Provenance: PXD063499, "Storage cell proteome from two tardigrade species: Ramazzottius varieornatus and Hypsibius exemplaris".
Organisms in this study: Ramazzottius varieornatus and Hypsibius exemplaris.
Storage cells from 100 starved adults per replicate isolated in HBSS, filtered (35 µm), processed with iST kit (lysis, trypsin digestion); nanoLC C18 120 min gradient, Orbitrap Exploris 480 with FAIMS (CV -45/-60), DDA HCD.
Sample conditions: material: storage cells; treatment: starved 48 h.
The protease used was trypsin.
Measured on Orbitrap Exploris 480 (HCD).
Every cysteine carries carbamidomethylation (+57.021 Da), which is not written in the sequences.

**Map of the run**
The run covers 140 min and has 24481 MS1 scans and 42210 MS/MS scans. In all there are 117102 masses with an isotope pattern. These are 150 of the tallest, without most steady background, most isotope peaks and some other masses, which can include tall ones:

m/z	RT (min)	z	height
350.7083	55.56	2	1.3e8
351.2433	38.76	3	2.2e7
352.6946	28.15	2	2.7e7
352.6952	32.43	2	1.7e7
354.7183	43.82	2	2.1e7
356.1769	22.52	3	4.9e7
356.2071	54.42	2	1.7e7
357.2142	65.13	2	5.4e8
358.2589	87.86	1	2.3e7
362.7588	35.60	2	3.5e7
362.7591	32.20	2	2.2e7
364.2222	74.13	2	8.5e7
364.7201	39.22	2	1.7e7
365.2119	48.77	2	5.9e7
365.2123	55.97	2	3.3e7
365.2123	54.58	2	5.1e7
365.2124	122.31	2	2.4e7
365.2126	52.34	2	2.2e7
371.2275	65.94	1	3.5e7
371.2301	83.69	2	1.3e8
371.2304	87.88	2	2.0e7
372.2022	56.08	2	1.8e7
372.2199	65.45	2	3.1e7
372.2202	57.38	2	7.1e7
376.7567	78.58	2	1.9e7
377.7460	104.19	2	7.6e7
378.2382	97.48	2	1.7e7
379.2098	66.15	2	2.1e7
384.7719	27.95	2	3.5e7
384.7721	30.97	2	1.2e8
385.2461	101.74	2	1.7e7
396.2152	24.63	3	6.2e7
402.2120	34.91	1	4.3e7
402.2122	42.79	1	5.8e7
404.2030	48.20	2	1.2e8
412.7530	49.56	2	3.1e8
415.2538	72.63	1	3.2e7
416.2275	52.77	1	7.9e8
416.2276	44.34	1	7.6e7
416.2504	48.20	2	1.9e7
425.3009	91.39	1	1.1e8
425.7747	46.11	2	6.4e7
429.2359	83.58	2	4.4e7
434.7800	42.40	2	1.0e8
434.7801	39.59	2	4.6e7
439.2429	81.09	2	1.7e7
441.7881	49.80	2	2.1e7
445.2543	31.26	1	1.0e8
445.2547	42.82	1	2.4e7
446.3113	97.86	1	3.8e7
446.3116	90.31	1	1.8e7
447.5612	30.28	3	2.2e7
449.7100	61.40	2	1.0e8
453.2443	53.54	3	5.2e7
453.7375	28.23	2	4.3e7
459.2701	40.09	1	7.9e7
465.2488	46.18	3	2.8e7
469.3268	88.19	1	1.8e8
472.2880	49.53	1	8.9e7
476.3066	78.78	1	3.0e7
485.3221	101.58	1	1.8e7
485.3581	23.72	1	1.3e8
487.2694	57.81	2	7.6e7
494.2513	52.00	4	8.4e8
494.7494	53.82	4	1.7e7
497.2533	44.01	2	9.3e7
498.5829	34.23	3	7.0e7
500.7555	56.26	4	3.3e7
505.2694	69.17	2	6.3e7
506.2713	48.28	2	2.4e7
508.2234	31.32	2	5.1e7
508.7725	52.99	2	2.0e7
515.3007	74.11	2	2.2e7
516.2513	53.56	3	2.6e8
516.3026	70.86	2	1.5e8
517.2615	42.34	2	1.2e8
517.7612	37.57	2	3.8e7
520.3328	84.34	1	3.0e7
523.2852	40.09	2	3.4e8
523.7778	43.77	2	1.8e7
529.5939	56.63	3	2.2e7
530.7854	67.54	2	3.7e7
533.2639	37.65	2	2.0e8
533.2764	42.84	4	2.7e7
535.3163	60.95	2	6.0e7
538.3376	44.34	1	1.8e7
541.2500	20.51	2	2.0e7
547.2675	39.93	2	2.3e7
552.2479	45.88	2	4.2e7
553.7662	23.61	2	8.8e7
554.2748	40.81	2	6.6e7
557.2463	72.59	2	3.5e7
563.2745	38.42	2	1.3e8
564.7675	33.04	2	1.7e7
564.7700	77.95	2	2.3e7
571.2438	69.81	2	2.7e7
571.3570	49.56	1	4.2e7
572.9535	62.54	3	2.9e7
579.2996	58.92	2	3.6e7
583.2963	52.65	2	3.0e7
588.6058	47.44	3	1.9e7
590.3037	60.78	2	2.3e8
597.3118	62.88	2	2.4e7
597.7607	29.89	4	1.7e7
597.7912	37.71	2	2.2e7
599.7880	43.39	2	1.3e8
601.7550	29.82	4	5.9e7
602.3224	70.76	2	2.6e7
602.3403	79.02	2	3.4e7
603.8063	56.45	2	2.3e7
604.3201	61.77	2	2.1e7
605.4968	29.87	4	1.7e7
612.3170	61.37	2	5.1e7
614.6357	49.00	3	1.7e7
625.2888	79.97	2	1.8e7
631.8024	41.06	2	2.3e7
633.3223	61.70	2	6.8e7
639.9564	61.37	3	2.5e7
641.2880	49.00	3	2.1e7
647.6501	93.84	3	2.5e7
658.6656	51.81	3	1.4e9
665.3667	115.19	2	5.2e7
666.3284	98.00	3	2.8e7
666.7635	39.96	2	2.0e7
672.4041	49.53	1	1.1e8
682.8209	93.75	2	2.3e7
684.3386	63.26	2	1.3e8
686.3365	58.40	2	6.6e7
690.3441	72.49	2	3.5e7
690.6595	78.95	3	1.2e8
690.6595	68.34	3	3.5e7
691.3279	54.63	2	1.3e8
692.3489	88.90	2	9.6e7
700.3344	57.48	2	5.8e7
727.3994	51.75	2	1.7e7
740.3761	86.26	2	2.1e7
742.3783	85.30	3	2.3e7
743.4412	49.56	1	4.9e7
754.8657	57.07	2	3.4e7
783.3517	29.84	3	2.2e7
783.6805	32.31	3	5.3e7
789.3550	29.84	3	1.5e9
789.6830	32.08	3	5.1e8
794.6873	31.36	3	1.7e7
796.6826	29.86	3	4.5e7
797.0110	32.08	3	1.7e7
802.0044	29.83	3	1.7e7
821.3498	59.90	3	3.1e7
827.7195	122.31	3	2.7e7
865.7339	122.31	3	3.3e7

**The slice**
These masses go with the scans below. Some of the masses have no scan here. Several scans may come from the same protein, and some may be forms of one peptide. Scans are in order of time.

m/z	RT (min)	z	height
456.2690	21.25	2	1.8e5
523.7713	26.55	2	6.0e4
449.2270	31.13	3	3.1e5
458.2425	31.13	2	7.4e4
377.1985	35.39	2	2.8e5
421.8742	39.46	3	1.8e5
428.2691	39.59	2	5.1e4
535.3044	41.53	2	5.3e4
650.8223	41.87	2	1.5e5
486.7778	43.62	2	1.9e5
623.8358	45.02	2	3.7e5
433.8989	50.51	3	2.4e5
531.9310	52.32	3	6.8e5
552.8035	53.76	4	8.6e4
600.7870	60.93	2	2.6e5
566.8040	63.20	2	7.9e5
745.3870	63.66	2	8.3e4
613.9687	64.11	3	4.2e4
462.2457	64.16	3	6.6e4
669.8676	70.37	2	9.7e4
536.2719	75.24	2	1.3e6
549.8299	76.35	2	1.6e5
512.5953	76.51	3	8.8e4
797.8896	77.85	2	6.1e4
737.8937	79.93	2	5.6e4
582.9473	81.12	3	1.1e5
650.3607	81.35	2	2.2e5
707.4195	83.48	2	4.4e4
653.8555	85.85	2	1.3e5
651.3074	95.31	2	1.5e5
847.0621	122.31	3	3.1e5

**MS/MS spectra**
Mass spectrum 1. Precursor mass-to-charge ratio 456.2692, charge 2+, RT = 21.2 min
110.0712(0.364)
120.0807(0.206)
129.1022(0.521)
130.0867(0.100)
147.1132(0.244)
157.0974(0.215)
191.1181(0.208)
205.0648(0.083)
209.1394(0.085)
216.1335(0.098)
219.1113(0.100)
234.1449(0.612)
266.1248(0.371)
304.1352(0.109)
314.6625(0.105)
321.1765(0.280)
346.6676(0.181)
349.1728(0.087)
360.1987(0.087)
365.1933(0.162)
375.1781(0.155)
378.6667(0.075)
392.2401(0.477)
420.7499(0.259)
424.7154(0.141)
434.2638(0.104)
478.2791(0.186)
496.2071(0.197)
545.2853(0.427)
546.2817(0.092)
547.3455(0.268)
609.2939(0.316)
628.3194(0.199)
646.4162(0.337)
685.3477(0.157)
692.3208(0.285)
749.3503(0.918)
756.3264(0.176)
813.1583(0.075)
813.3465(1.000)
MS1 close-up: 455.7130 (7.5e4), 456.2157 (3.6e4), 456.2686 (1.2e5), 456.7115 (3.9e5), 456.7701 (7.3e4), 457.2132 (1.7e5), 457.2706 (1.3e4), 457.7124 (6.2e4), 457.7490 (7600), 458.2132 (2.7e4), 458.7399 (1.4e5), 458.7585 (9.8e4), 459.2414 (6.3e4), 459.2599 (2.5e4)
Peaks accounted for: 147.1132 (y1 +K), 234.1449 (y2 +S), 321.1765 (y3 +S), 434.2638 (y4 +I), 547.3455 (y5 +L), 646.4162 (y6 +V), 392.2401 (y7²⁺ +H), 420.7499 (y8²⁺ +G), 266.1248 (b3 +AGH), 365.1933 (b4 +V), 478.2791 (b5 +L), 129.1022 (y1-H2O), 130.0867 (y1-NH3), 216.1335 (y2-H2O), 110.0712 (imm H)
Top candidate: AGHVLISSK (prob. 99%)
Source protein: Multifunctional protein ADE2 (BV898_14527, A0A9X6NC36)
Another precursor seems to contribute: VGM(ox)LM(ox)DSK/2 at m/z 456.71, with 157.0974 (b2), 304.1352 (b3), 349.1728 (y3), 496.2071 (y4), 609.2939 (y5), 756.3264 (y6), 813.3465 (y7)

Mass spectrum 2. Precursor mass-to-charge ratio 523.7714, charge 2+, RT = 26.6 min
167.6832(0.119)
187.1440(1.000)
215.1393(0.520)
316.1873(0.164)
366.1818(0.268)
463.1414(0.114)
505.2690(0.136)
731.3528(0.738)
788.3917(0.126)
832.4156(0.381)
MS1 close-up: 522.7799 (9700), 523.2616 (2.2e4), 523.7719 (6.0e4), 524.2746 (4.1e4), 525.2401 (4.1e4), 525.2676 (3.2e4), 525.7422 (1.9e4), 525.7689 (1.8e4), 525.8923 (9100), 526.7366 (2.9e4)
Peaks accounted for: 505.2690 (y4), 731.3528 (y6 +PE), 366.1818 (y6²⁺), 832.4156 (y7 +T), 215.1393 (b2 +TL), 316.1873 (b3 +T), 187.1440 (a2)
Top candidate: TLTPEEQTK (prob. 90%)
Source protein: SEA domain-containing protein (BV898_15439, A0A9X6NCZ4)

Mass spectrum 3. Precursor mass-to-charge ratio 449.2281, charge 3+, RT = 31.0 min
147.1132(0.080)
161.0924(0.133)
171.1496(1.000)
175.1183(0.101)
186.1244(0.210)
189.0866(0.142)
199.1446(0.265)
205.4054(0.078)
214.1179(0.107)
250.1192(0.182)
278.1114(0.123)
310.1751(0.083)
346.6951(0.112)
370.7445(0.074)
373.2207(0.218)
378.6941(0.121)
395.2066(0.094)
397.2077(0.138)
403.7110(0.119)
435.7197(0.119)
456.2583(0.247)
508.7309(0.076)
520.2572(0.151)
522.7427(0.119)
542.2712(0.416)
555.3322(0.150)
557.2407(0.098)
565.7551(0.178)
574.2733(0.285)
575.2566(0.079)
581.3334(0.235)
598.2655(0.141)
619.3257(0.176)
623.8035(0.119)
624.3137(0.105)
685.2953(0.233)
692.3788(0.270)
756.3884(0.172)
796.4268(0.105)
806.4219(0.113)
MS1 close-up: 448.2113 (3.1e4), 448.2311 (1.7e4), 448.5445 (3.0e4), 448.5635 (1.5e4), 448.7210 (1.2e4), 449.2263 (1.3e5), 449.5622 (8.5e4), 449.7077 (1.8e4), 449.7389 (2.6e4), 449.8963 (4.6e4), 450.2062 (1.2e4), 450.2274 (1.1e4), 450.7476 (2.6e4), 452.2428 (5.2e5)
Peaks accounted for: 175.1183 (y1 +R), 373.2207 (y3 +PT), 520.2572 (y4 +M(ox)), 619.3257 (y5 +V), 756.3884 (y6 +H), 378.6941 (y6²⁺), 435.7197 (y7²⁺ +N), 574.2733 (y9²⁺ +NY), 623.8035 (y10²⁺ +V), 199.1446 (b2 +VV), 456.2583 (y4-CH4SO), 346.6951 (y6-CH4SO²⁺), 508.7309 (y8-NH3²⁺), 542.2712 (y9-CH4SO²⁺), 565.7551 (y9-NH3²⁺), 171.1496 (a2), 186.1244 (internal-VN-CO), 214.1179 (internal-VN)
Top candidate: VVNYNHVM(ox)PTR (prob. 99%)
Source protein: 60S ribosomal protein L27 (BV898_19097, A0A9X6RPE9)

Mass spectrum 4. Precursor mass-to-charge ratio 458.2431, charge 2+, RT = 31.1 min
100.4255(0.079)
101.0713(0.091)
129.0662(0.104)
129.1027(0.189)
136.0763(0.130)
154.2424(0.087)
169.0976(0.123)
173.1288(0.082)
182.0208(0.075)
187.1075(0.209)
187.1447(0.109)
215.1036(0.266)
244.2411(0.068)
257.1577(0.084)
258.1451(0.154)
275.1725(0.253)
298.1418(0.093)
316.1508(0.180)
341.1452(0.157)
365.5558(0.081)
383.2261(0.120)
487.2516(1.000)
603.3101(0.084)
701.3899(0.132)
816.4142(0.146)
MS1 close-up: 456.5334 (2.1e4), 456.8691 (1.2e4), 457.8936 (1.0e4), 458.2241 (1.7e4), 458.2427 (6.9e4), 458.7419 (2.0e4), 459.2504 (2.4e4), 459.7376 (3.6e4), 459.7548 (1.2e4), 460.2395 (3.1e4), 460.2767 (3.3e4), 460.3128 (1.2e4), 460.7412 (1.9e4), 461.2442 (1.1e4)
Peaks accounted for: 275.1725 (y2 +QK), 487.2516 (y4 +PD), 701.3899 (y6 +TI), 816.4142 (y7 +D), 215.1036 (b2 +VD), 316.1508 (b3 +T), 129.1027 (y1-H2O), 258.1451 (y2-NH3), 298.1418 (b3-H2O), 187.1075 (a2), 341.1452 (internal-PDQ), 101.0713 (imm Q)
Top candidate: VDTIPDQK (prob. 90%)
Source protein: Secreted protein (BV898_08345, A0A1W0WQV0)

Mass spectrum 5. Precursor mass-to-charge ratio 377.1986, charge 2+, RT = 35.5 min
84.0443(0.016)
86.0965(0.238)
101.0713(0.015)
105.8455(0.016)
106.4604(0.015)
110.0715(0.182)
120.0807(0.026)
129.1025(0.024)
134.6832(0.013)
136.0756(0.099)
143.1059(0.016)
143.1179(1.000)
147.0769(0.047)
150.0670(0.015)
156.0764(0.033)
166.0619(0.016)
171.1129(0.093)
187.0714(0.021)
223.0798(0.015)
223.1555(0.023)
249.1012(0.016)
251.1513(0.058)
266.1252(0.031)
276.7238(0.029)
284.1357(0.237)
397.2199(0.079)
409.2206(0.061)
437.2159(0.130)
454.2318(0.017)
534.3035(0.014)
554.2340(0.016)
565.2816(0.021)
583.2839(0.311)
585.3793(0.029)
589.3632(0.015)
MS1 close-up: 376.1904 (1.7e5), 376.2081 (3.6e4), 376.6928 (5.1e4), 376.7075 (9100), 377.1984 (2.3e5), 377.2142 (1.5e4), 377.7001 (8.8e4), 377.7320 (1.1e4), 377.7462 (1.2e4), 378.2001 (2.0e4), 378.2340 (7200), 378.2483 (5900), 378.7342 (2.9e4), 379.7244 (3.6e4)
Peaks accounted for: no assignments
Top candidate: unidentified

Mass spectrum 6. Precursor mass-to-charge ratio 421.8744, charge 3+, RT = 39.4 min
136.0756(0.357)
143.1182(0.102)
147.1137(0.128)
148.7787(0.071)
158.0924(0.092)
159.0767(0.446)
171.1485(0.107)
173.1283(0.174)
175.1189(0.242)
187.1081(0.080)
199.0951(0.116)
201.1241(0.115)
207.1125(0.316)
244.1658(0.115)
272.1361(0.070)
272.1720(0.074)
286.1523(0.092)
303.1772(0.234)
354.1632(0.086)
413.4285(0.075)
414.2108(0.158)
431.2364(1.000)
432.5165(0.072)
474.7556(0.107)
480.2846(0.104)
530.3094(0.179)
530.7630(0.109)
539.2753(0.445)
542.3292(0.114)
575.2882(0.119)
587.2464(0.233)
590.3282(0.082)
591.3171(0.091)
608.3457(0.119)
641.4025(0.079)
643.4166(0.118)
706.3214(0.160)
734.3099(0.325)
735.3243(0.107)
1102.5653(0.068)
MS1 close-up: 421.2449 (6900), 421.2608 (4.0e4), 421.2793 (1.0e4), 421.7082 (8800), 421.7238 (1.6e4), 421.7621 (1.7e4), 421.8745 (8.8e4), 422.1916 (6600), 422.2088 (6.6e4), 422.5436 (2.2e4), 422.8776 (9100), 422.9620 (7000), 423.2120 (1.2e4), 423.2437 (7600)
Peaks accounted for: 175.1189 (y1 +R), 303.1772 (y2 +Q), 431.2364 (y3 +Q), 530.3094 (y4 +V), 474.7556 (y7²⁺ +RDF), 539.2753 (y8²⁺ +E), 587.2464 (b5), 734.3099 (b6 +F), 158.0924 (y1-NH3), 286.1523 (y2-NH3), 414.2108 (y3-NH3), 530.7630 (y8-NH3²⁺), 159.0767 (a2), 272.1361 (internal-RD)
Top candidate: DAERDFVQQR (prob. 99%)
Source protein: Clathrin light chain (BV898_09879, A0A1W0WL71)

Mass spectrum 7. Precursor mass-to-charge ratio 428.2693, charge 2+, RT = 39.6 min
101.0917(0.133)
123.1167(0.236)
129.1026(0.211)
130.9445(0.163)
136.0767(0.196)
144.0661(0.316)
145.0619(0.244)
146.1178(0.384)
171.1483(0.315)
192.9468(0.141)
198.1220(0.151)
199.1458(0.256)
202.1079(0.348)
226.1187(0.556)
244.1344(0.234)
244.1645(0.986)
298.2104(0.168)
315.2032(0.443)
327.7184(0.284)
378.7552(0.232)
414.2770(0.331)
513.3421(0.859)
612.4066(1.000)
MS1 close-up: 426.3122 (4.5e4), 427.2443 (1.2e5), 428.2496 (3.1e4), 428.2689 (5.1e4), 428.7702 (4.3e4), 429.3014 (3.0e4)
Peaks accounted for: 244.1645 (y2 +PK), 315.2032 (y3 +A), 414.2770 (y4 +V), 513.3421 (y5 +V), 612.4066 (y6 +V), 145.0619 (b2 +GS), 129.1026 (y1-H2O), 226.1187 (b3-H2O), 171.1483 (internal-VV-CO), 199.1458 (internal-VV)
Top candidate: GSVVVVAPK (prob. 99%)
Source protein: Four and a half LIM domains protein 2 (BV898_08106, A0A1W0WRI4)

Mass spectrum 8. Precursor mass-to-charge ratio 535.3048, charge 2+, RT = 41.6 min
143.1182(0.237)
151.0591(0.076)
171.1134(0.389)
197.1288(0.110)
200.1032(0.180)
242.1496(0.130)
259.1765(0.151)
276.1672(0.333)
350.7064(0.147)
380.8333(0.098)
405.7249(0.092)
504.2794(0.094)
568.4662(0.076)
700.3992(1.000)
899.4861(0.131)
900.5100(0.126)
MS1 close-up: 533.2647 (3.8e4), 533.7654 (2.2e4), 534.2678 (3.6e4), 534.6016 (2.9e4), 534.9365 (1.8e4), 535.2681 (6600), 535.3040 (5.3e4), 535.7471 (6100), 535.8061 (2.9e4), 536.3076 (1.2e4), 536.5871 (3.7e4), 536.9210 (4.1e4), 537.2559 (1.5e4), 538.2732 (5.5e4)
Peaks accounted for: 276.1672 (y2 +TR), 504.2794 (y4 +ID), 700.3992 (y6 +PV), 350.7064 (y6²⁺), 171.1134 (b2 +VA), 242.1496 (b3 +A), 405.7249 (y7-H2O²⁺), 143.1182 (a2), 197.1288 (internal-PV), 200.1032 (internal-AQ)
Top candidate: VAAQPVIDTR (prob. 99%)
Source protein: CTP synthase (BV898_00245, A0A1W0XFI7)

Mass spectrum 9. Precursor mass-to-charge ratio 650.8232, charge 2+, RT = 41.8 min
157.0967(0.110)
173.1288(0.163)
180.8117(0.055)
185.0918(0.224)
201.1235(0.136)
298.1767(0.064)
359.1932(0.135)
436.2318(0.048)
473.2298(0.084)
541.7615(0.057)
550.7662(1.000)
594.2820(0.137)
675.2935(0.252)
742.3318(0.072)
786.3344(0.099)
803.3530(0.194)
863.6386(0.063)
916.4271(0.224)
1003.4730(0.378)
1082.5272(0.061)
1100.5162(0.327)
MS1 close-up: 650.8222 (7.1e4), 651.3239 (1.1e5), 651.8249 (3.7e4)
Peaks accounted for: 359.1932 (y3 +PDK), 473.2298 (y4 +N), 675.2935 (y6 +SD), 803.3530 (y7 +Q), 916.4271 (y8 +L), 1003.4730 (y9 +S), 1100.5162 (y10 +P), 550.7662 (y10²⁺), 594.2820 (y11²⁺ +S), 201.1235 (b2 +IS), 298.1767 (b3 +P), 786.3344 (y7-NH3), 541.7615 (y10-H2O²⁺), 173.1288 (a2), 157.0967 (internal-SP-CO), 185.0918 (internal-SP)
Top candidate: ISPSLQSDNPDK (prob. 99%)
Source protein: Metalloendopeptidase (BV898_06078, A0A1W0WXB7)

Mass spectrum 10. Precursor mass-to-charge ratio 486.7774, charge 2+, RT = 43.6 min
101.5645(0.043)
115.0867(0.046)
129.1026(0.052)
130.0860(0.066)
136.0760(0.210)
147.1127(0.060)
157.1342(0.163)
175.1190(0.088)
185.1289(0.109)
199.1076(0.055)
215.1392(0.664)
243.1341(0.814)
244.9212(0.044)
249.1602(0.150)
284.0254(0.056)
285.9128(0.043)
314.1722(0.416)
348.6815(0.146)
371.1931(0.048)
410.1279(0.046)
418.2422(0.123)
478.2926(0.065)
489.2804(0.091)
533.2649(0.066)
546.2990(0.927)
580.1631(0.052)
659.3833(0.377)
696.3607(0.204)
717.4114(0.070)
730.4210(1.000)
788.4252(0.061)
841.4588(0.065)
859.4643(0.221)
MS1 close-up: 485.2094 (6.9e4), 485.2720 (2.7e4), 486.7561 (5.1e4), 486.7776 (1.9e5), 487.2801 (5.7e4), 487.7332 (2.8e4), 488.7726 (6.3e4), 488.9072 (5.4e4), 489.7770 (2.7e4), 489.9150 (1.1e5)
Peaks accounted for: 175.1190 (y1 +R), 418.2422 (y4 +TAA), 489.2804 (y5 +A), 546.2990 (y6 +G), 659.3833 (y7 +L), 730.4210 (y8 +A), 859.4643 (y9 +E), 243.1341 (b2 +LE), 314.1722 (b3 +A), 841.4588 (y9-H2O), 215.1392 (a2), 157.1342 (internal-AL-CO), 185.1289 (internal-AL), 371.1931 (internal-EALG)
Top candidate: LEALGATAAR (prob. 99%)
Source protein: 3-hydroxyisobutyrate dehydrogenase (BV898_07086, A0A1W0WUE2)

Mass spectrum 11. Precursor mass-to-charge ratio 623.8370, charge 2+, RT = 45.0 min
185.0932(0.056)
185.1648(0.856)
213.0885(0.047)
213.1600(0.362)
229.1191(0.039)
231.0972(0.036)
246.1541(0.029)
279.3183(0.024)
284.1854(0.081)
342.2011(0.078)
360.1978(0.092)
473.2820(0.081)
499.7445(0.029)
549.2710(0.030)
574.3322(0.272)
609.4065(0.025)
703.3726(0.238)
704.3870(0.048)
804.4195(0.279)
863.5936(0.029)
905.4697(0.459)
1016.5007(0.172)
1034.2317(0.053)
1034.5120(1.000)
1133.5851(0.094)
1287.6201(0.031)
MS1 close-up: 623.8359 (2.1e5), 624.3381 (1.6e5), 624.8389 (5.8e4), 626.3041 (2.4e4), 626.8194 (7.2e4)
Peaks accounted for: 246.1541 (y2 +AR), 360.1978 (y3 +N), 473.2820 (y4 +I), 574.3322 (y5 +T), 703.3726 (y6 +E), 804.4195 (y7 +T), 905.4697 (y8 +T), 1034.5120 (y9 +E), 1133.5851 (y10 +V), 213.1600 (b2 +LV), 342.2011 (b3 +E), 1016.5007 (y9-H2O), 185.1648 (a2), 213.0885 (internal-ET-H2O), 229.1191 (internal-VE), 231.0972 (internal-ET)
Top candidate: LVETTETINAR (prob. 99%)
Source protein: Cytochrome c oxidase subunit 6B1 (BV898_12256, A0A1W0WE89)

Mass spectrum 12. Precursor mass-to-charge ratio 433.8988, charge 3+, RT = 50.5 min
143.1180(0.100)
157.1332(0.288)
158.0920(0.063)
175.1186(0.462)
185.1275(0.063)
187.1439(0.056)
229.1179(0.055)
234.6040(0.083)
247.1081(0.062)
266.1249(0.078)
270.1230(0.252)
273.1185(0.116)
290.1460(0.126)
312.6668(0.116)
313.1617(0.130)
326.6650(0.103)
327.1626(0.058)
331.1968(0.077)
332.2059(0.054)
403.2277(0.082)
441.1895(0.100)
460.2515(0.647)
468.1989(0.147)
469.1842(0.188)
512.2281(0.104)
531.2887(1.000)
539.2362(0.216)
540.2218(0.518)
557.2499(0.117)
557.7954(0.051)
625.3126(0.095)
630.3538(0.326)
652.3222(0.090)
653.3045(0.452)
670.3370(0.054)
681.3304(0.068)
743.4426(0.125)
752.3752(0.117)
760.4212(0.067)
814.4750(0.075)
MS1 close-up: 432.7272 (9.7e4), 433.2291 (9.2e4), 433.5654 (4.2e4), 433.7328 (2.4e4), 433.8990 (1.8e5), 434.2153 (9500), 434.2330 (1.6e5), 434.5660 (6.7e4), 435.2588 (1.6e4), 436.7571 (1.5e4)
Peaks accounted for: 175.1186 (y1 +R), 290.1460 (y2 +D), 403.2277 (y3 +I), 460.2515 (y4 +G), 531.2887 (y5 +A), 630.3538 (y6 +V), 743.4426 (y7 +L), 814.4750 (y8 +A), 557.2499 (b5), 670.3370 (b6 +L), 158.0920 (y1-NH3), 273.1185 (y2-NH3), 468.1989 (b4-H2O), 469.1842 (b4-NH3), 234.6040 (b4-H2O²⁺), 539.2362 (b5-H2O), 540.2218 (b5-NH3), 270.1230 (b5-H2O²⁺), 652.3222 (b6-H2O), 653.3045 (b6-NH3), 326.6650 (b6-H2O²⁺), 752.3752 (b7-NH3), 157.1332 (internal-AL-CO), 185.1275 (internal-AL), 229.1179 (internal-ID), 266.1249 (internal-GHA)
Top candidate: QYGHALVAGIDR (prob. 99%)
Source protein: 60S ribosomal protein L27 (BV898_19097, A0A9X6RPE9)

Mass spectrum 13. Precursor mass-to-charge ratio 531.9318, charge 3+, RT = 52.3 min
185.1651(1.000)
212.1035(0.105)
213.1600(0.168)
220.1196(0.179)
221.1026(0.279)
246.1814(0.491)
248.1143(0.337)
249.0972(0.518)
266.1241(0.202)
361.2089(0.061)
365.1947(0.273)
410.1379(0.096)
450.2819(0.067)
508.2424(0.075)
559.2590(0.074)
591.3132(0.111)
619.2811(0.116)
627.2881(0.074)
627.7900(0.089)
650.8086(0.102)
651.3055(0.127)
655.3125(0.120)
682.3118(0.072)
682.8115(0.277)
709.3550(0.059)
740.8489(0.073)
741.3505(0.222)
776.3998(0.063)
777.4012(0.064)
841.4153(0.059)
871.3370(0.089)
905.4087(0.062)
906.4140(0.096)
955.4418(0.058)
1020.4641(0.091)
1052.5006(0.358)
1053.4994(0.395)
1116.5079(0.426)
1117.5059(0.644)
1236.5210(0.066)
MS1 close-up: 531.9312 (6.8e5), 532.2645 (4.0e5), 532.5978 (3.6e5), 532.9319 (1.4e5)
Peaks accounted for: 246.1814 (y2 +VK), 361.2089 (y3 +D), 508.2424 (y4 +M(ox)), 655.3125 (y5 +F), 905.4087 (y7 +SY), 1116.5079 (y9 +PN), 627.2881 (y10²⁺ +H), 740.8489 (y12²⁺ +VQ), 213.1600 (b2 +IV), 776.3998 (b7), 591.3132 (y5-CH4SO), 841.4153 (y7-CH4SO), 1052.5006 (y9-CH4SO), 682.3118 (y11-H2O²⁺), 185.1651 (a2), 365.1947 (internal-VQH), 410.1379 (internal-FM(ox)D), 627.7900 (y10²⁺ M+1), 777.4012 (b7 M+1), 1053.4994 (y9-CH4SO M+1)
Top candidate: IVQHPNSYFM(ox)DVK (prob. 75%); or LVQHPNSYFM(ox)DVK (prob. 25%)
Leucine and isoleucine cannot be told apart here.
Source protein: 40S ribosomal protein S27 (RvY_15900-1, A0A1D1W4D4, Ramazzottius varieornatus)

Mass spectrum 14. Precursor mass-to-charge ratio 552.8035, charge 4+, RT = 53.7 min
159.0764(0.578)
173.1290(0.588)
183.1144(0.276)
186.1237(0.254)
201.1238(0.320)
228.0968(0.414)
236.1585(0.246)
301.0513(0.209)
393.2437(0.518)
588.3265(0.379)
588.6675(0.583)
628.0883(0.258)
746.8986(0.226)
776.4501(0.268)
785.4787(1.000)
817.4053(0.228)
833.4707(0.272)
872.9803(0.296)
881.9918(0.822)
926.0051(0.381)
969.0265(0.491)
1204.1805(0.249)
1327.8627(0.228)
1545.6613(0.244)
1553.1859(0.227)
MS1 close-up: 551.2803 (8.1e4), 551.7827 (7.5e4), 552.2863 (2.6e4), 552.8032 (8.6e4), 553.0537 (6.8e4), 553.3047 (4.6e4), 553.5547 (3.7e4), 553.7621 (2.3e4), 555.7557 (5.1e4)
Peaks accounted for: 785.4787 (y7), 393.2437 (y7²⁺), 833.4707 (y16²⁺), 881.9918 (y17²⁺ +P), 588.3265 (y17³⁺), 969.0265 (y19²⁺ +SS), 201.1238 (b2 +IS), 872.9803 (y17-H2O²⁺), 183.1144 (b2-H2O), 173.1290 (a2), 159.0764 (internal-SA), 186.1237 (internal-GK)
Top candidate: ISASSPDSIHTAAGKPVTEIVK (prob. 60%); or another sequence or form (prob. 40%)
Source protein: SEA domain-containing protein (BV898_15439, A0A9X6NCZ4), if the peptide is right

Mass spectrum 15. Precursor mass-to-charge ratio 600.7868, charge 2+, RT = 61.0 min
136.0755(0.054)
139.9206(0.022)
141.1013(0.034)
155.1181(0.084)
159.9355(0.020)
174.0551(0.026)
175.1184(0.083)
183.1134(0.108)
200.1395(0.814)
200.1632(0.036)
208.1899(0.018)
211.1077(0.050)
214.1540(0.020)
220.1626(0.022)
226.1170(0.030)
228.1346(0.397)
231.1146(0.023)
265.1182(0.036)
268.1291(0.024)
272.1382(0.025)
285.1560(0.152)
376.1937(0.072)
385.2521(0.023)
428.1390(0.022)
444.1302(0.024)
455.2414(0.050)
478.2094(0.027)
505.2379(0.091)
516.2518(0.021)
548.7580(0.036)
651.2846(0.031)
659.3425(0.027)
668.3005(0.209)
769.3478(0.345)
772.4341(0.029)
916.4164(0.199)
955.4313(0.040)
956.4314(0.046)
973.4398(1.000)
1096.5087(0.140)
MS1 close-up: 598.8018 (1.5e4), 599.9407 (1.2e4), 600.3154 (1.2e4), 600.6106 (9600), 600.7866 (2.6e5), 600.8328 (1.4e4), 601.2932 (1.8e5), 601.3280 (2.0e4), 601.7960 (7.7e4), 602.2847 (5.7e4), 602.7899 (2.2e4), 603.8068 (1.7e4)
Peaks accounted for: 175.1184 (y1 +R), 376.1937 (y3 +SN), 505.2379 (y4 +E), 668.3005 (y5 +Y), 769.3478 (y6 +T), 916.4164 (y7 +F), 973.4398 (y8 +G), 228.1346 (b2 +NL), 285.1560 (b3 +G), 272.1382 (y2-NH3), 955.4313 (y8-H2O), 211.1077 (b2-NH3), 268.1291 (b3-NH3), 200.1395 (a2), 265.1182 (internal-TY), 136.0755 (imm Y), 956.4314 (y8-H2O M+1)
Top candidate: NLGFTYESNR (prob. 99%)
Source protein: Metalloendopeptidase (BV898_06078, A0A1W0WXB7)

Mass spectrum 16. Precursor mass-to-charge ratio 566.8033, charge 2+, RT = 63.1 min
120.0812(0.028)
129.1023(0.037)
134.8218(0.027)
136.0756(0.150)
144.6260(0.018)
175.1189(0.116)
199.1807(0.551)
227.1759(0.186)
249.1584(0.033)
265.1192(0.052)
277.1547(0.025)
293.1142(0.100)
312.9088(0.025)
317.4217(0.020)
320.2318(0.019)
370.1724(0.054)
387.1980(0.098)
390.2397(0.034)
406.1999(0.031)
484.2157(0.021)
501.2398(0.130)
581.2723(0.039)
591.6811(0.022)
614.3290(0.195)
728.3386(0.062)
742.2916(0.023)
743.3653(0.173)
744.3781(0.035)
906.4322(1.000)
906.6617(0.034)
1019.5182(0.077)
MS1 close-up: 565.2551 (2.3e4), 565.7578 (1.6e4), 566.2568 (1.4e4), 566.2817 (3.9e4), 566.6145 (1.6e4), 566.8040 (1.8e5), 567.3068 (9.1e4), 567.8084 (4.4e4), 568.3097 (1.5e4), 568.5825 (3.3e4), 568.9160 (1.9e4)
Peaks accounted for: 175.1189 (y1 +R), 387.1980 (y3 +PD), 501.2398 (y4 +N), 614.3290 (y5 +I), 743.3653 (y6 +E), 906.4322 (y7 +Y), 1019.5182 (y8 +I), 227.1759 (b2 +II), 390.2397 (b3 +Y), 370.1724 (y3-NH3), 484.2157 (y4-NH3), 199.1807 (a2), 249.1584 (internal-IY-CO), 265.1192 (internal-YE-CO), 277.1547 (internal-IY), 293.1142 (internal-YE), 406.1999 (internal-IYE), 136.0756 (imm Y)
Top candidate: IIYEINPDR (prob. 99%)
Source protein: Multifunctional protein ADE2 (BV898_14527, A0A9X6NC36)

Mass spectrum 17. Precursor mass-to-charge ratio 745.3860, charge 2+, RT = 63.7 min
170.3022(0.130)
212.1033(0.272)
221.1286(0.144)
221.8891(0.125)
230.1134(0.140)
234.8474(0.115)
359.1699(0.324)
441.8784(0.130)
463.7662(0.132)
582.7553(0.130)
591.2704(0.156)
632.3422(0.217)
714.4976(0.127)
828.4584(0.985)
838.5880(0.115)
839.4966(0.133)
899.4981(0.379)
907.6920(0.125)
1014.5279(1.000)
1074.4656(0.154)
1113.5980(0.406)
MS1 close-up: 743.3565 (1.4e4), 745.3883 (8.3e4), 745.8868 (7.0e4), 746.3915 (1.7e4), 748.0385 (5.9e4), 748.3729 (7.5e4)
Peaks accounted for: 632.3422 (y8), 828.4584 (y10 +PV), 899.4981 (y11 +A), 1014.5279 (y12 +D), 1113.5980 (y13 +V), 230.1134 (b3 +GAT), 591.2704 (b6 +FVD), 212.1033 (b3-H2O), 359.1699 (b4-H2O)
Top candidate: GATFVDAPVSGGVGGAK (prob. 90%)
Source protein: 3-hydroxyisobutyrate dehydrogenase (BV898_07086, A0A1W0WUE2)

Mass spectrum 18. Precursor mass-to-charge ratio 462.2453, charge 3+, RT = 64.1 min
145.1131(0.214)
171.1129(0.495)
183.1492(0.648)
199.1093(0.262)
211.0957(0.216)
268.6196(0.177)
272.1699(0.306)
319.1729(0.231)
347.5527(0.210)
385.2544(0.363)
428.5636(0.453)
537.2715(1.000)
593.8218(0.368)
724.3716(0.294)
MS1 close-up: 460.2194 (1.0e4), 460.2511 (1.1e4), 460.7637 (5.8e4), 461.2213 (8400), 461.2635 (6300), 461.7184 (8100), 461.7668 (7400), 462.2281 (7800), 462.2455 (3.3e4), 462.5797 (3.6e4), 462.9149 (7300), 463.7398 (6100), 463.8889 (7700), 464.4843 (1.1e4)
Peaks accounted for: 272.1699 (y2 +PR), 385.2544 (y3 +I), 319.1729 (y5²⁺ +HD), 724.3716 (y6 +S), 537.2715 (y9²⁺ +TTF), 428.5636 (y11³⁺ +PI), 199.1093 (b2 +TP), 171.1129 (a2)
Top candidate: TPITTFSHDIPR (prob. 99%)
Source protein: Phosphoribosylformylglycinamidine synthase (BV898_13536, A0A1W0WAF6)

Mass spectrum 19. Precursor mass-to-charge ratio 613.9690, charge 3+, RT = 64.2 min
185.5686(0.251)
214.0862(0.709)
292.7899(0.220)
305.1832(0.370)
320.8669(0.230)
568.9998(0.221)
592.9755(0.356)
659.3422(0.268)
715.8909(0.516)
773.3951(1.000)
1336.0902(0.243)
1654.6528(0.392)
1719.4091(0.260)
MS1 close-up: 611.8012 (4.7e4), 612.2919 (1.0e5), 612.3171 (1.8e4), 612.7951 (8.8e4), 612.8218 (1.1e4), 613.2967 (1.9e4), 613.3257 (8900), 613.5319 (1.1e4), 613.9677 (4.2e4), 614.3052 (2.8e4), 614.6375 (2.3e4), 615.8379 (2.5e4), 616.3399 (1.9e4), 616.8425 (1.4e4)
Peaks accounted for: 305.1832 (y3 +TGK), 659.3422 (y12²⁺), 715.8909 (y13²⁺ +I), 773.3951 (y14²⁺ +D)
Top candidate: FM(ox)DIELGRDNNITTGK (prob. 90%)
Source protein: CTP synthase (BV898_00245, A0A1W0XFI7)

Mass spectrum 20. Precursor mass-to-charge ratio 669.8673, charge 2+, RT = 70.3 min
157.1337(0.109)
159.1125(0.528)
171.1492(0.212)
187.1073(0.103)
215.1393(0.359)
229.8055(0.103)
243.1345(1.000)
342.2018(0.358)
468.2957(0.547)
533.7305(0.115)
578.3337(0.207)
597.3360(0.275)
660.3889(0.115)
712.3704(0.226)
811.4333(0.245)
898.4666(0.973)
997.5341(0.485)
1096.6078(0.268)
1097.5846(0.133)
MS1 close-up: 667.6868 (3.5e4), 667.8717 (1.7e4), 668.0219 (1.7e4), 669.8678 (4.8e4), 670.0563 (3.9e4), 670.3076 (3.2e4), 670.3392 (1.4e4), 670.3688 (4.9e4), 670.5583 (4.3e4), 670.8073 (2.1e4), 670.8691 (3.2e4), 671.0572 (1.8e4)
Peaks accounted for: 468.2957 (y4), 597.3360 (y5 +E), 712.3704 (y6 +D), 811.4333 (y7 +V), 898.4666 (y8 +S), 997.5341 (y9 +V), 1096.6078 (y10 +V), 243.1345 (b2 +LE), 342.2018 (b3 +V), 215.1393 (a2), 159.1125 (internal-VS-CO), 187.1073 (internal-VS)
Top candidate: LEVVSVDEPPVR (prob. 99%)
Source protein: Electron transfer flavoprotein subunit beta (BV898_09748, A0A1W0WLQ4)

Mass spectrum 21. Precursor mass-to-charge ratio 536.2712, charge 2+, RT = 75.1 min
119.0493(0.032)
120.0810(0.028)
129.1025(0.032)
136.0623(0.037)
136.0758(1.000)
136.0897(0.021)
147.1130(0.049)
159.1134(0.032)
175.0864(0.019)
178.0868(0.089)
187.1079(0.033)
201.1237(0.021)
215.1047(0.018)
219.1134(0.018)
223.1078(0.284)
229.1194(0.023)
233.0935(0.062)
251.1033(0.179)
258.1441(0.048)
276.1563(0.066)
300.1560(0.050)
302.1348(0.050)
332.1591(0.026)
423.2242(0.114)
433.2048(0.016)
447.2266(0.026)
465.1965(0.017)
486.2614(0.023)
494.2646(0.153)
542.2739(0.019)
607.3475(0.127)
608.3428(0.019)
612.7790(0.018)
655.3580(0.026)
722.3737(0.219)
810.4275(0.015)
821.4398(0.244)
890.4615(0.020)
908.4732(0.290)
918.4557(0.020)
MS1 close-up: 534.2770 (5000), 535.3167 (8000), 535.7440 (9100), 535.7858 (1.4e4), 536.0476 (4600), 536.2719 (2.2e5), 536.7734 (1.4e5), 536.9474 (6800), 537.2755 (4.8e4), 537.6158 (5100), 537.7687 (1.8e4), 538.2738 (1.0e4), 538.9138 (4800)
Peaks accounted for: 147.1130 (y1 +K), 276.1563 (y2 +E), 423.2242 (y3 +F), 494.2646 (y4 +A), 607.3475 (y5 +I), 722.3737 (y6 +D), 821.4398 (y7 +V), 908.4732 (y8 +S), 251.1033 (b2 +YS), 465.1965 (b4 +VD), 129.1025 (y1-H2O), 258.1441 (y2-H2O), 890.4615 (y8-H2O), 233.0935 (b2-H2O), 332.1591 (b3-H2O), 223.1078 (a2), 159.1134 (internal-SV-CO), 187.1079 (internal-SV), 201.1237 (internal-DI-CO), 215.1047 (internal-VD), 219.1134 (internal-AF), 229.1194 (internal-DI), 300.1560 (internal-DIA), 302.1348 (internal-SVD), 447.2266 (internal-DIAF), 120.0810 (imm F), 136.0758 (imm Y)
Top candidate: YSVDIAFEK (prob. 99%)
Source protein: 60S ribosomal protein L27 (BV898_19097, A0A9X6RPE9)

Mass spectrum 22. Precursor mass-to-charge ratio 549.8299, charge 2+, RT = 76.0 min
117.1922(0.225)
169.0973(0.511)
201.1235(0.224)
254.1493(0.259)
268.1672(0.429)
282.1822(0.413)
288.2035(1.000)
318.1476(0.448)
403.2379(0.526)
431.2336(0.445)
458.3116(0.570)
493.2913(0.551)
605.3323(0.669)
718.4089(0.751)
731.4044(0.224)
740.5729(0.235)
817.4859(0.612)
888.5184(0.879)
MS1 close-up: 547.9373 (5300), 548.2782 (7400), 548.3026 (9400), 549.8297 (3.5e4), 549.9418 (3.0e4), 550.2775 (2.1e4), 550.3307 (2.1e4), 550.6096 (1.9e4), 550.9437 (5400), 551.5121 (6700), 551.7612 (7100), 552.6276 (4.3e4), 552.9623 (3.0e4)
Peaks accounted for: 288.2035 (y2 +LR), 403.2379 (y3 +D), 605.3323 (y5 +TT), 718.4089 (y6 +I), 817.4859 (y7 +V), 888.5184 (y8 +A), 493.2913 (y9²⁺ +P), 282.1822 (b3 +LPA), 169.0973 (internal-PA), 268.1672 (internal-PAV)
Top candidate: LPAVITTDLR (prob. 99%)
Source protein: Electron transfer flavoprotein subunit beta (BV898_09748, A0A1W0WLQ4)

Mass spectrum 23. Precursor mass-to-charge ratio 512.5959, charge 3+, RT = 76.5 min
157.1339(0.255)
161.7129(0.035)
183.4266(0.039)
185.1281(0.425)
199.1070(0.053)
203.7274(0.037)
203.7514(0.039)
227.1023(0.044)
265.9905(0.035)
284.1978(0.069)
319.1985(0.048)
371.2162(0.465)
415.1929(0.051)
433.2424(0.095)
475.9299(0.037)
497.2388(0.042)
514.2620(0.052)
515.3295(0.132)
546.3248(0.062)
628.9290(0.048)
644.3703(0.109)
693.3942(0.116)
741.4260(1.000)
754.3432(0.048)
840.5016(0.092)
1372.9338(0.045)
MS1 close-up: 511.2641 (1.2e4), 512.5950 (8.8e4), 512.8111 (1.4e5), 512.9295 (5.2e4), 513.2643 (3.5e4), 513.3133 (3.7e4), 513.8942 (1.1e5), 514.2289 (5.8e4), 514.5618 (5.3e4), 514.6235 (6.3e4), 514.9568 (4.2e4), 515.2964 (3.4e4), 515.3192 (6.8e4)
Peaks accounted for: 319.1985 (y3 +TAK), 433.2424 (y4 +N), 546.3248 (y5 +I), 693.3942 (y6 +F), 415.1929 (b4), 514.2620 (b5 +V), 497.2388 (b5-NH3), 754.3432 (b7-H2O)
Top candidate: TAQNVEEAFINTAK (prob. 90%)
Source protein: Ras-related protein Rab-2A (BV898_09307, A0A1W0WN73)

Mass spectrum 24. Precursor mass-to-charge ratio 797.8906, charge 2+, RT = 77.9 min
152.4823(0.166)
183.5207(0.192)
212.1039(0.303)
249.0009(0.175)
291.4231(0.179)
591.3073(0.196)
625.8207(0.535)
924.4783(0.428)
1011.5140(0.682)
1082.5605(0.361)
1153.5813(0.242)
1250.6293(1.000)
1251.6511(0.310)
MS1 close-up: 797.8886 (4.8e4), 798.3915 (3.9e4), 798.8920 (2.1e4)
Peaks accounted for: 591.3073 (y5), 924.4783 (y8 +GYL), 1011.5140 (y9 +S), 1082.5605 (y10 +A), 1153.5813 (y11 +A), 1250.6293 (y12 +P), 625.8207 (y12²⁺), 212.1039 (b3-H2O)
Top candidate: GTADPAASGYLSEISR (prob. 90%)
Source protein: Late endosomal/lysosomal adaptor and MAPK and MTOR activator 5 (BV898_01813, A0A1W0XAC5)

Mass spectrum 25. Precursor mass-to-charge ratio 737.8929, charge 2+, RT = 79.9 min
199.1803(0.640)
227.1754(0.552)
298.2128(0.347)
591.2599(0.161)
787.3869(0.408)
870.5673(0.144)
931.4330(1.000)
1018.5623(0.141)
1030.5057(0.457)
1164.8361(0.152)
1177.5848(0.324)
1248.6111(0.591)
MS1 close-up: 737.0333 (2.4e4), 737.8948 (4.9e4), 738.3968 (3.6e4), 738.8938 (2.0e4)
Peaks accounted for: 591.2599 (y5), 787.3869 (y7 +PV), 931.4330 (y9 +GS), 1030.5057 (y10 +V), 1177.5848 (y11 +F), 1248.6111 (y12 +A), 227.1754 (b2 +II), 298.2128 (b3 +A), 199.1803 (a2)
Top candidate: IIAFVGSPVAEDEK (prob. 90%)
Source protein: 26S proteasome non-ATPase regulatory subunit 4 (BV898_18047, A0A9X6NJ28)

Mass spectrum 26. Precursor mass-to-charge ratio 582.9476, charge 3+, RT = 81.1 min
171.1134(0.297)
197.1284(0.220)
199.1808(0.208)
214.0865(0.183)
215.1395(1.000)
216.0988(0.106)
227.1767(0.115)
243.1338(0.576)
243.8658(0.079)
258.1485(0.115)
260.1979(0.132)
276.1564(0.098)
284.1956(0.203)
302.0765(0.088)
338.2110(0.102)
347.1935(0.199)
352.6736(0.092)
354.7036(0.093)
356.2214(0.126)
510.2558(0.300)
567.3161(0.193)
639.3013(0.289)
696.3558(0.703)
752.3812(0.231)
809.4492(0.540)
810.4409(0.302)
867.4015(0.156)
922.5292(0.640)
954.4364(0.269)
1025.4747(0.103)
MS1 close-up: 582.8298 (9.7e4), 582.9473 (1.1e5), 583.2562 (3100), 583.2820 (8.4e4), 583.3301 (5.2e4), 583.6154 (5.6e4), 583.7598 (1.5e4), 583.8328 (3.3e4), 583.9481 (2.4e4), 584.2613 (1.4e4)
Peaks accounted for: 276.1564 (y2 +EK), 347.1935 (y3 +A), 510.2558 (y4 +Y), 639.3013 (y5 +E), 752.3812 (y6 +L), 867.4015 (y7 +D), 954.4364 (y8 +S), 1025.4747 (y9 +A), 171.1134 (b2 +AV), 284.1956 (b3 +I), 258.1485 (y2-H2O), 216.0988 (internal-GSA)
Top candidate: AVIFM(ox)GSASDLEYAEK (prob. 99%)
Source protein: Multifunctional protein ADE2 (BV898_14527, A0A9X6NC36)

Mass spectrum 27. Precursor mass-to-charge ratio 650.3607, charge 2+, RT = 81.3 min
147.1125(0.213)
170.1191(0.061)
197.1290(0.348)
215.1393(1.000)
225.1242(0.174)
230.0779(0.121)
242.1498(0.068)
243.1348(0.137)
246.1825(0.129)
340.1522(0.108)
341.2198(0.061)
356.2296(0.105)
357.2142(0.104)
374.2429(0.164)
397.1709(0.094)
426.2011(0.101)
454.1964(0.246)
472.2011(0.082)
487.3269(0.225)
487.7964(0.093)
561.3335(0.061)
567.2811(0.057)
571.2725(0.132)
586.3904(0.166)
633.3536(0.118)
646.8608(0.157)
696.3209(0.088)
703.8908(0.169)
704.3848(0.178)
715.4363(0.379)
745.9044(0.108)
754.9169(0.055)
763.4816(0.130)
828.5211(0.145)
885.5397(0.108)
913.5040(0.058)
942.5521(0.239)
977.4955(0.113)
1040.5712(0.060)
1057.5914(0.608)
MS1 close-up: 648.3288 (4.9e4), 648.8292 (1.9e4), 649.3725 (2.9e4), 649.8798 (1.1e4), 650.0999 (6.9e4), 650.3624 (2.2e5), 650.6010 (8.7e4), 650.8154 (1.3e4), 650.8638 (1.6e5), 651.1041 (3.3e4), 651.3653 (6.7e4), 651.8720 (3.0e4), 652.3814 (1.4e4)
Peaks accounted for: 147.1125 (y1 +K), 246.1825 (y2 +V), 374.2429 (y3 +Q), 487.3269 (y4 +I), 586.3904 (y5 +V), 715.4363 (y6 +E), 828.5211 (y7 +L), 885.5397 (y8 +G), 942.5521 (y9 +G), 1057.5914 (y10 +D), 243.1348 (b2 +EI), 472.2011 (b5 +DGG), 356.2296 (y3-H2O), 357.2142 (y3-NH3), 1040.5712 (y10-NH3), 225.1242 (b2-H2O), 340.1522 (b3-H2O), 397.1709 (b4-H2O), 454.1964 (b5-H2O), 567.2811 (b6-H2O), 696.3209 (b7-H2O), 215.1393 (a2), 230.0779 (internal-DGG), 242.1498 (internal-IQ), 341.2198 (internal-VIQ)
Top candidate: EIDGGLEVIQVK (prob. 99%)
Source protein: Electron transfer flavoprotein subunit beta (BV898_09748, A0A1W0WLQ4)

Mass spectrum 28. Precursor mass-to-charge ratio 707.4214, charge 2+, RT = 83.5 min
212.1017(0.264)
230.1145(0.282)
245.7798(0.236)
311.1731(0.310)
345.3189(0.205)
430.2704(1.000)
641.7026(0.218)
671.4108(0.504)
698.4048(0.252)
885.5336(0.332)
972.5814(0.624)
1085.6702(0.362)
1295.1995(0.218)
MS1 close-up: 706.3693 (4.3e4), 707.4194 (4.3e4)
Peaks accounted for: 430.2704 (y4), 671.4108 (y7 +GAI), 885.5336 (y9 +TI), 972.5814 (y10 +S), 1085.6702 (y11 +I), 230.1145 (b2 +QT), 212.1017 (b2-H2O), 311.1731 (b3-H2O), 698.4048 (prec-H2O²⁺)
Top candidate: QTVISTIGAIPSVK (prob. 90%)
Source protein: SEA domain-containing protein (BV898_15439, A0A9X6NCZ4)

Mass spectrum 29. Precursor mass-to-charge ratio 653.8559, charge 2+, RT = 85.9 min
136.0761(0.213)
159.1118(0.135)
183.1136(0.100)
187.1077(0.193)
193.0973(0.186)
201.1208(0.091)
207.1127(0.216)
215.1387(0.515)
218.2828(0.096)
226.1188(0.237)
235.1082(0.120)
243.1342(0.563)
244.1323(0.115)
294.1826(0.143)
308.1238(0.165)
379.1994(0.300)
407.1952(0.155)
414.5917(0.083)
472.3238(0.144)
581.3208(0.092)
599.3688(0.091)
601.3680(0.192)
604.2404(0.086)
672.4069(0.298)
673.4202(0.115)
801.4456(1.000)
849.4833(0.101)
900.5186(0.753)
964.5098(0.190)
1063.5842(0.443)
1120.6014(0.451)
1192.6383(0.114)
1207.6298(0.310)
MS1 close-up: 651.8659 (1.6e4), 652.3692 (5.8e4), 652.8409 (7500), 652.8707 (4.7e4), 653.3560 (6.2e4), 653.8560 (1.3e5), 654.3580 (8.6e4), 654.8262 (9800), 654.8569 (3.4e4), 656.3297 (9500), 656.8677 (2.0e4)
Peaks accounted for: 472.3238 (y4), 601.3680 (y5 +E), 672.4069 (y6 +A), 801.4456 (y7 +E), 900.5186 (y8 +V), 1063.5842 (y9 +Y), 1120.6014 (y10 +G), 1207.6298 (y11 +S), 187.1077 (b2 +VS), 244.1323 (b3 +G), 407.1952 (b4 +Y), 226.1188 (b3-H2O), 159.1118 (a2), 379.1994 (a4), 308.1238 (internal-SGY), 136.0761 (imm Y)
Top candidate: VSGYVEAEALLR (prob. 99%)
Source protein: Nudix hydrolase domain-containing protein (BV898_01527, A0A1W0XAD7)

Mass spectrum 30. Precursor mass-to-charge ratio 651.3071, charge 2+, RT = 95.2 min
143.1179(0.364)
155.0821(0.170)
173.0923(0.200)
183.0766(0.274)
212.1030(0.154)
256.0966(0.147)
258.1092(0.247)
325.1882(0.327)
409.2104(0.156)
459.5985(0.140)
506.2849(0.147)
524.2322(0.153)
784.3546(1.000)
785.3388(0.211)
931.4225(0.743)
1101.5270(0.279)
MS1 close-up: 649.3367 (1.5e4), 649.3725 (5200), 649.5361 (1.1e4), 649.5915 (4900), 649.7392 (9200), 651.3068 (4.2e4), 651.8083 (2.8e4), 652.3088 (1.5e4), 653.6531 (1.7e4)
Peaks accounted for: 409.2104 (y3 +FDK), 524.2322 (y4 +D), 784.3546 (y6 +PY), 931.4225 (y7 +F), 1101.5270 (y9 +GI), 258.1092 (b3 +EAG), 183.0766 (b2-H2O), 173.0923 (a2)
Top candidate: EAGIFPYDFDK (prob. 99%)
Source protein: Cytochrome c oxidase subunit 6B1 (BV898_12256, A0A1W0WE89)

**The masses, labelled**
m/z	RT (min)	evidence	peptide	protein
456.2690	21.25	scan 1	AGHVLISSK	Multifunctional protein ADE2 (A0A9X6NC36)
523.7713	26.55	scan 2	TLTPEEQTK	SEA domain-containing protein (A0A9X6NCZ4)
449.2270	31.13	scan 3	VVNYNHVM(ox)PTR	60S ribosomal protein L27 (A0A9X6RPE9)
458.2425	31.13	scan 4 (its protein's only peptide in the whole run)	VDTIPDQK	Secreted protein (A0A1W0WQV0) (rests on one peptide)
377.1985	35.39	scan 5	not assigned	-
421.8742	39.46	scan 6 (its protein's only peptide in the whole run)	DAERDFVQQR	Clathrin light chain (A0A1W0WL71) (rests on one peptide)
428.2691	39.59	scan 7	GSVVVVAPK	Four and a half LIM domains protein 2 (A0A1W0WRI4)
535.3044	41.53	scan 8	VAAQPVIDTR	CTP synthase (A0A1W0XFI7)
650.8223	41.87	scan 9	ISPSLQSDNPDK	Metalloendopeptidase (A0A1W0WXB7)
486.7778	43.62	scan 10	LEALGATAAR	3-hydroxyisobutyrate dehydrogenase (A0A1W0WUE2)
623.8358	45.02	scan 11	LVETTETINAR	Cytochrome c oxidase subunit 6B1 (A0A1W0WE89)
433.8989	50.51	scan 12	QYGHALVAGIDR	60S ribosomal protein L27 (A0A9X6RPE9)
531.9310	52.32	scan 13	IVQHPNSYFM(ox)DVK (I or L uncertain)	40S ribosomal protein S27 (A0A1D1W4D4)
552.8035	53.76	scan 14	ISASSPDSIHTAAGKPVTEIVK (uncertain)	SEA domain-containing protein (A0A9X6NCZ4), if the peptide is right
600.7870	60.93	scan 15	NLGFTYESNR	Metalloendopeptidase (A0A1W0WXB7)
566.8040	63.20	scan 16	IIYEINPDR	Multifunctional protein ADE2 (A0A9X6NC36)
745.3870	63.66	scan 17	GATFVDAPVSGGVGGAK	3-hydroxyisobutyrate dehydrogenase (A0A1W0WUE2)
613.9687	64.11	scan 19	FM(ox)DIELGRDNNITTGK	CTP synthase (A0A1W0XFI7)
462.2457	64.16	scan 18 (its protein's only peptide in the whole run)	TPITTFSHDIPR	Phosphoribosylformylglycinamidine synthase (A0A1W0WAF6) (rests on one peptide)
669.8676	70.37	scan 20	LEVVSVDEPPVR	Electron transfer flavoprotein subunit beta (A0A1W0WLQ4)
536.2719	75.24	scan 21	YSVDIAFEK	60S ribosomal protein L27 (A0A9X6RPE9)
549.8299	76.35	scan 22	LPAVITTDLR	Electron transfer flavoprotein subunit beta (A0A1W0WLQ4)
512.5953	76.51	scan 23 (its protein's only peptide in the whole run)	TAQNVEEAFINTAK	Ras-related protein Rab-2A (A0A1W0WN73) (rests on one peptide)
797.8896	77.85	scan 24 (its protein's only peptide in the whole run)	GTADPAASGYLSEISR	Late endosomal/lysosomal adaptor and MAPK and MTOR activator 5 (A0A1W0XAC5) (rests on one peptide)
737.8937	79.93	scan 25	IIAFVGSPVAEDEK	26S proteasome non-ATPase regulatory subunit 4 (A0A9X6NJ28)
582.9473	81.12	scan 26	AVIFM(ox)GSASDLEYAEK	Multifunctional protein ADE2 (A0A9X6NC36)
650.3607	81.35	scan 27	EIDGGLEVIQVK	Electron transfer flavoprotein subunit beta (A0A1W0WLQ4)
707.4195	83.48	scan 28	QTVISTIGAIPSVK	SEA domain-containing protein (A0A9X6NCZ4)
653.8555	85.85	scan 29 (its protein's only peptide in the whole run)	VSGYVEAEALLR	Nudix hydrolase domain-containing protein (A0A1W0XAD7) (rests on one peptide)
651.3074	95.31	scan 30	EAGIFPYDFDK	Cytochrome c oxidase subunit 6B1 (A0A1W0WE89)
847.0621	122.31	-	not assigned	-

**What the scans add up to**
- Scans 1, 16 and 26: 3 peptides of Multifunctional protein ADE2 (BV898_14527, A0A9X6NC36). These scans cover residues 15-32 and 268-283 of its 425 residues.
- Scans 2 and 28: 2 peptides of SEA domain-containing protein (BV898_15439, A0A9X6NCZ4). These scans cover residues 470-478 and 1208-1221 of its 1874 residues. Scan 14 may belong here too.
- Scans 3, 12 and 21: 3 peptides of 60S ribosomal protein L27 (BV898_19097, A0A9X6RPE9). These scans cover residues 37-48 and 74-93 of its 136 residues.
- Scans 8 and 19: 2 peptides of CTP synthase (BV898_00245, A0A1W0XFI7). These scans cover residues 77-92 and 128-137 of its 610 residues.
- Scans 9 and 15: 2 peptides of Metalloendopeptidase (BV898_06078, A0A1W0WXB7). These scans cover residues 85-96 and 167-176 of its 268 residues.
- Scans 10 and 17: 2 peptides of 3-hydroxyisobutyrate dehydrogenase (BV898_07086, A0A1W0WUE2). These scans cover residues 64-73 and 137-153 of its 327 residues.
- Scans 11 and 30: 2 peptides of Cytochrome c oxidase subunit 6B1 (BV898_12256, A0A1W0WE89). These scans cover residues 96-106 and 174-184 of its 202 residues.
- Scans 20, 22 and 27: 3 peptides of Electron transfer flavoprotein subunit beta (BV898_09748, A0A1W0WLQ4). These scans cover residues 164-185 and 221-232 of its 254 residues.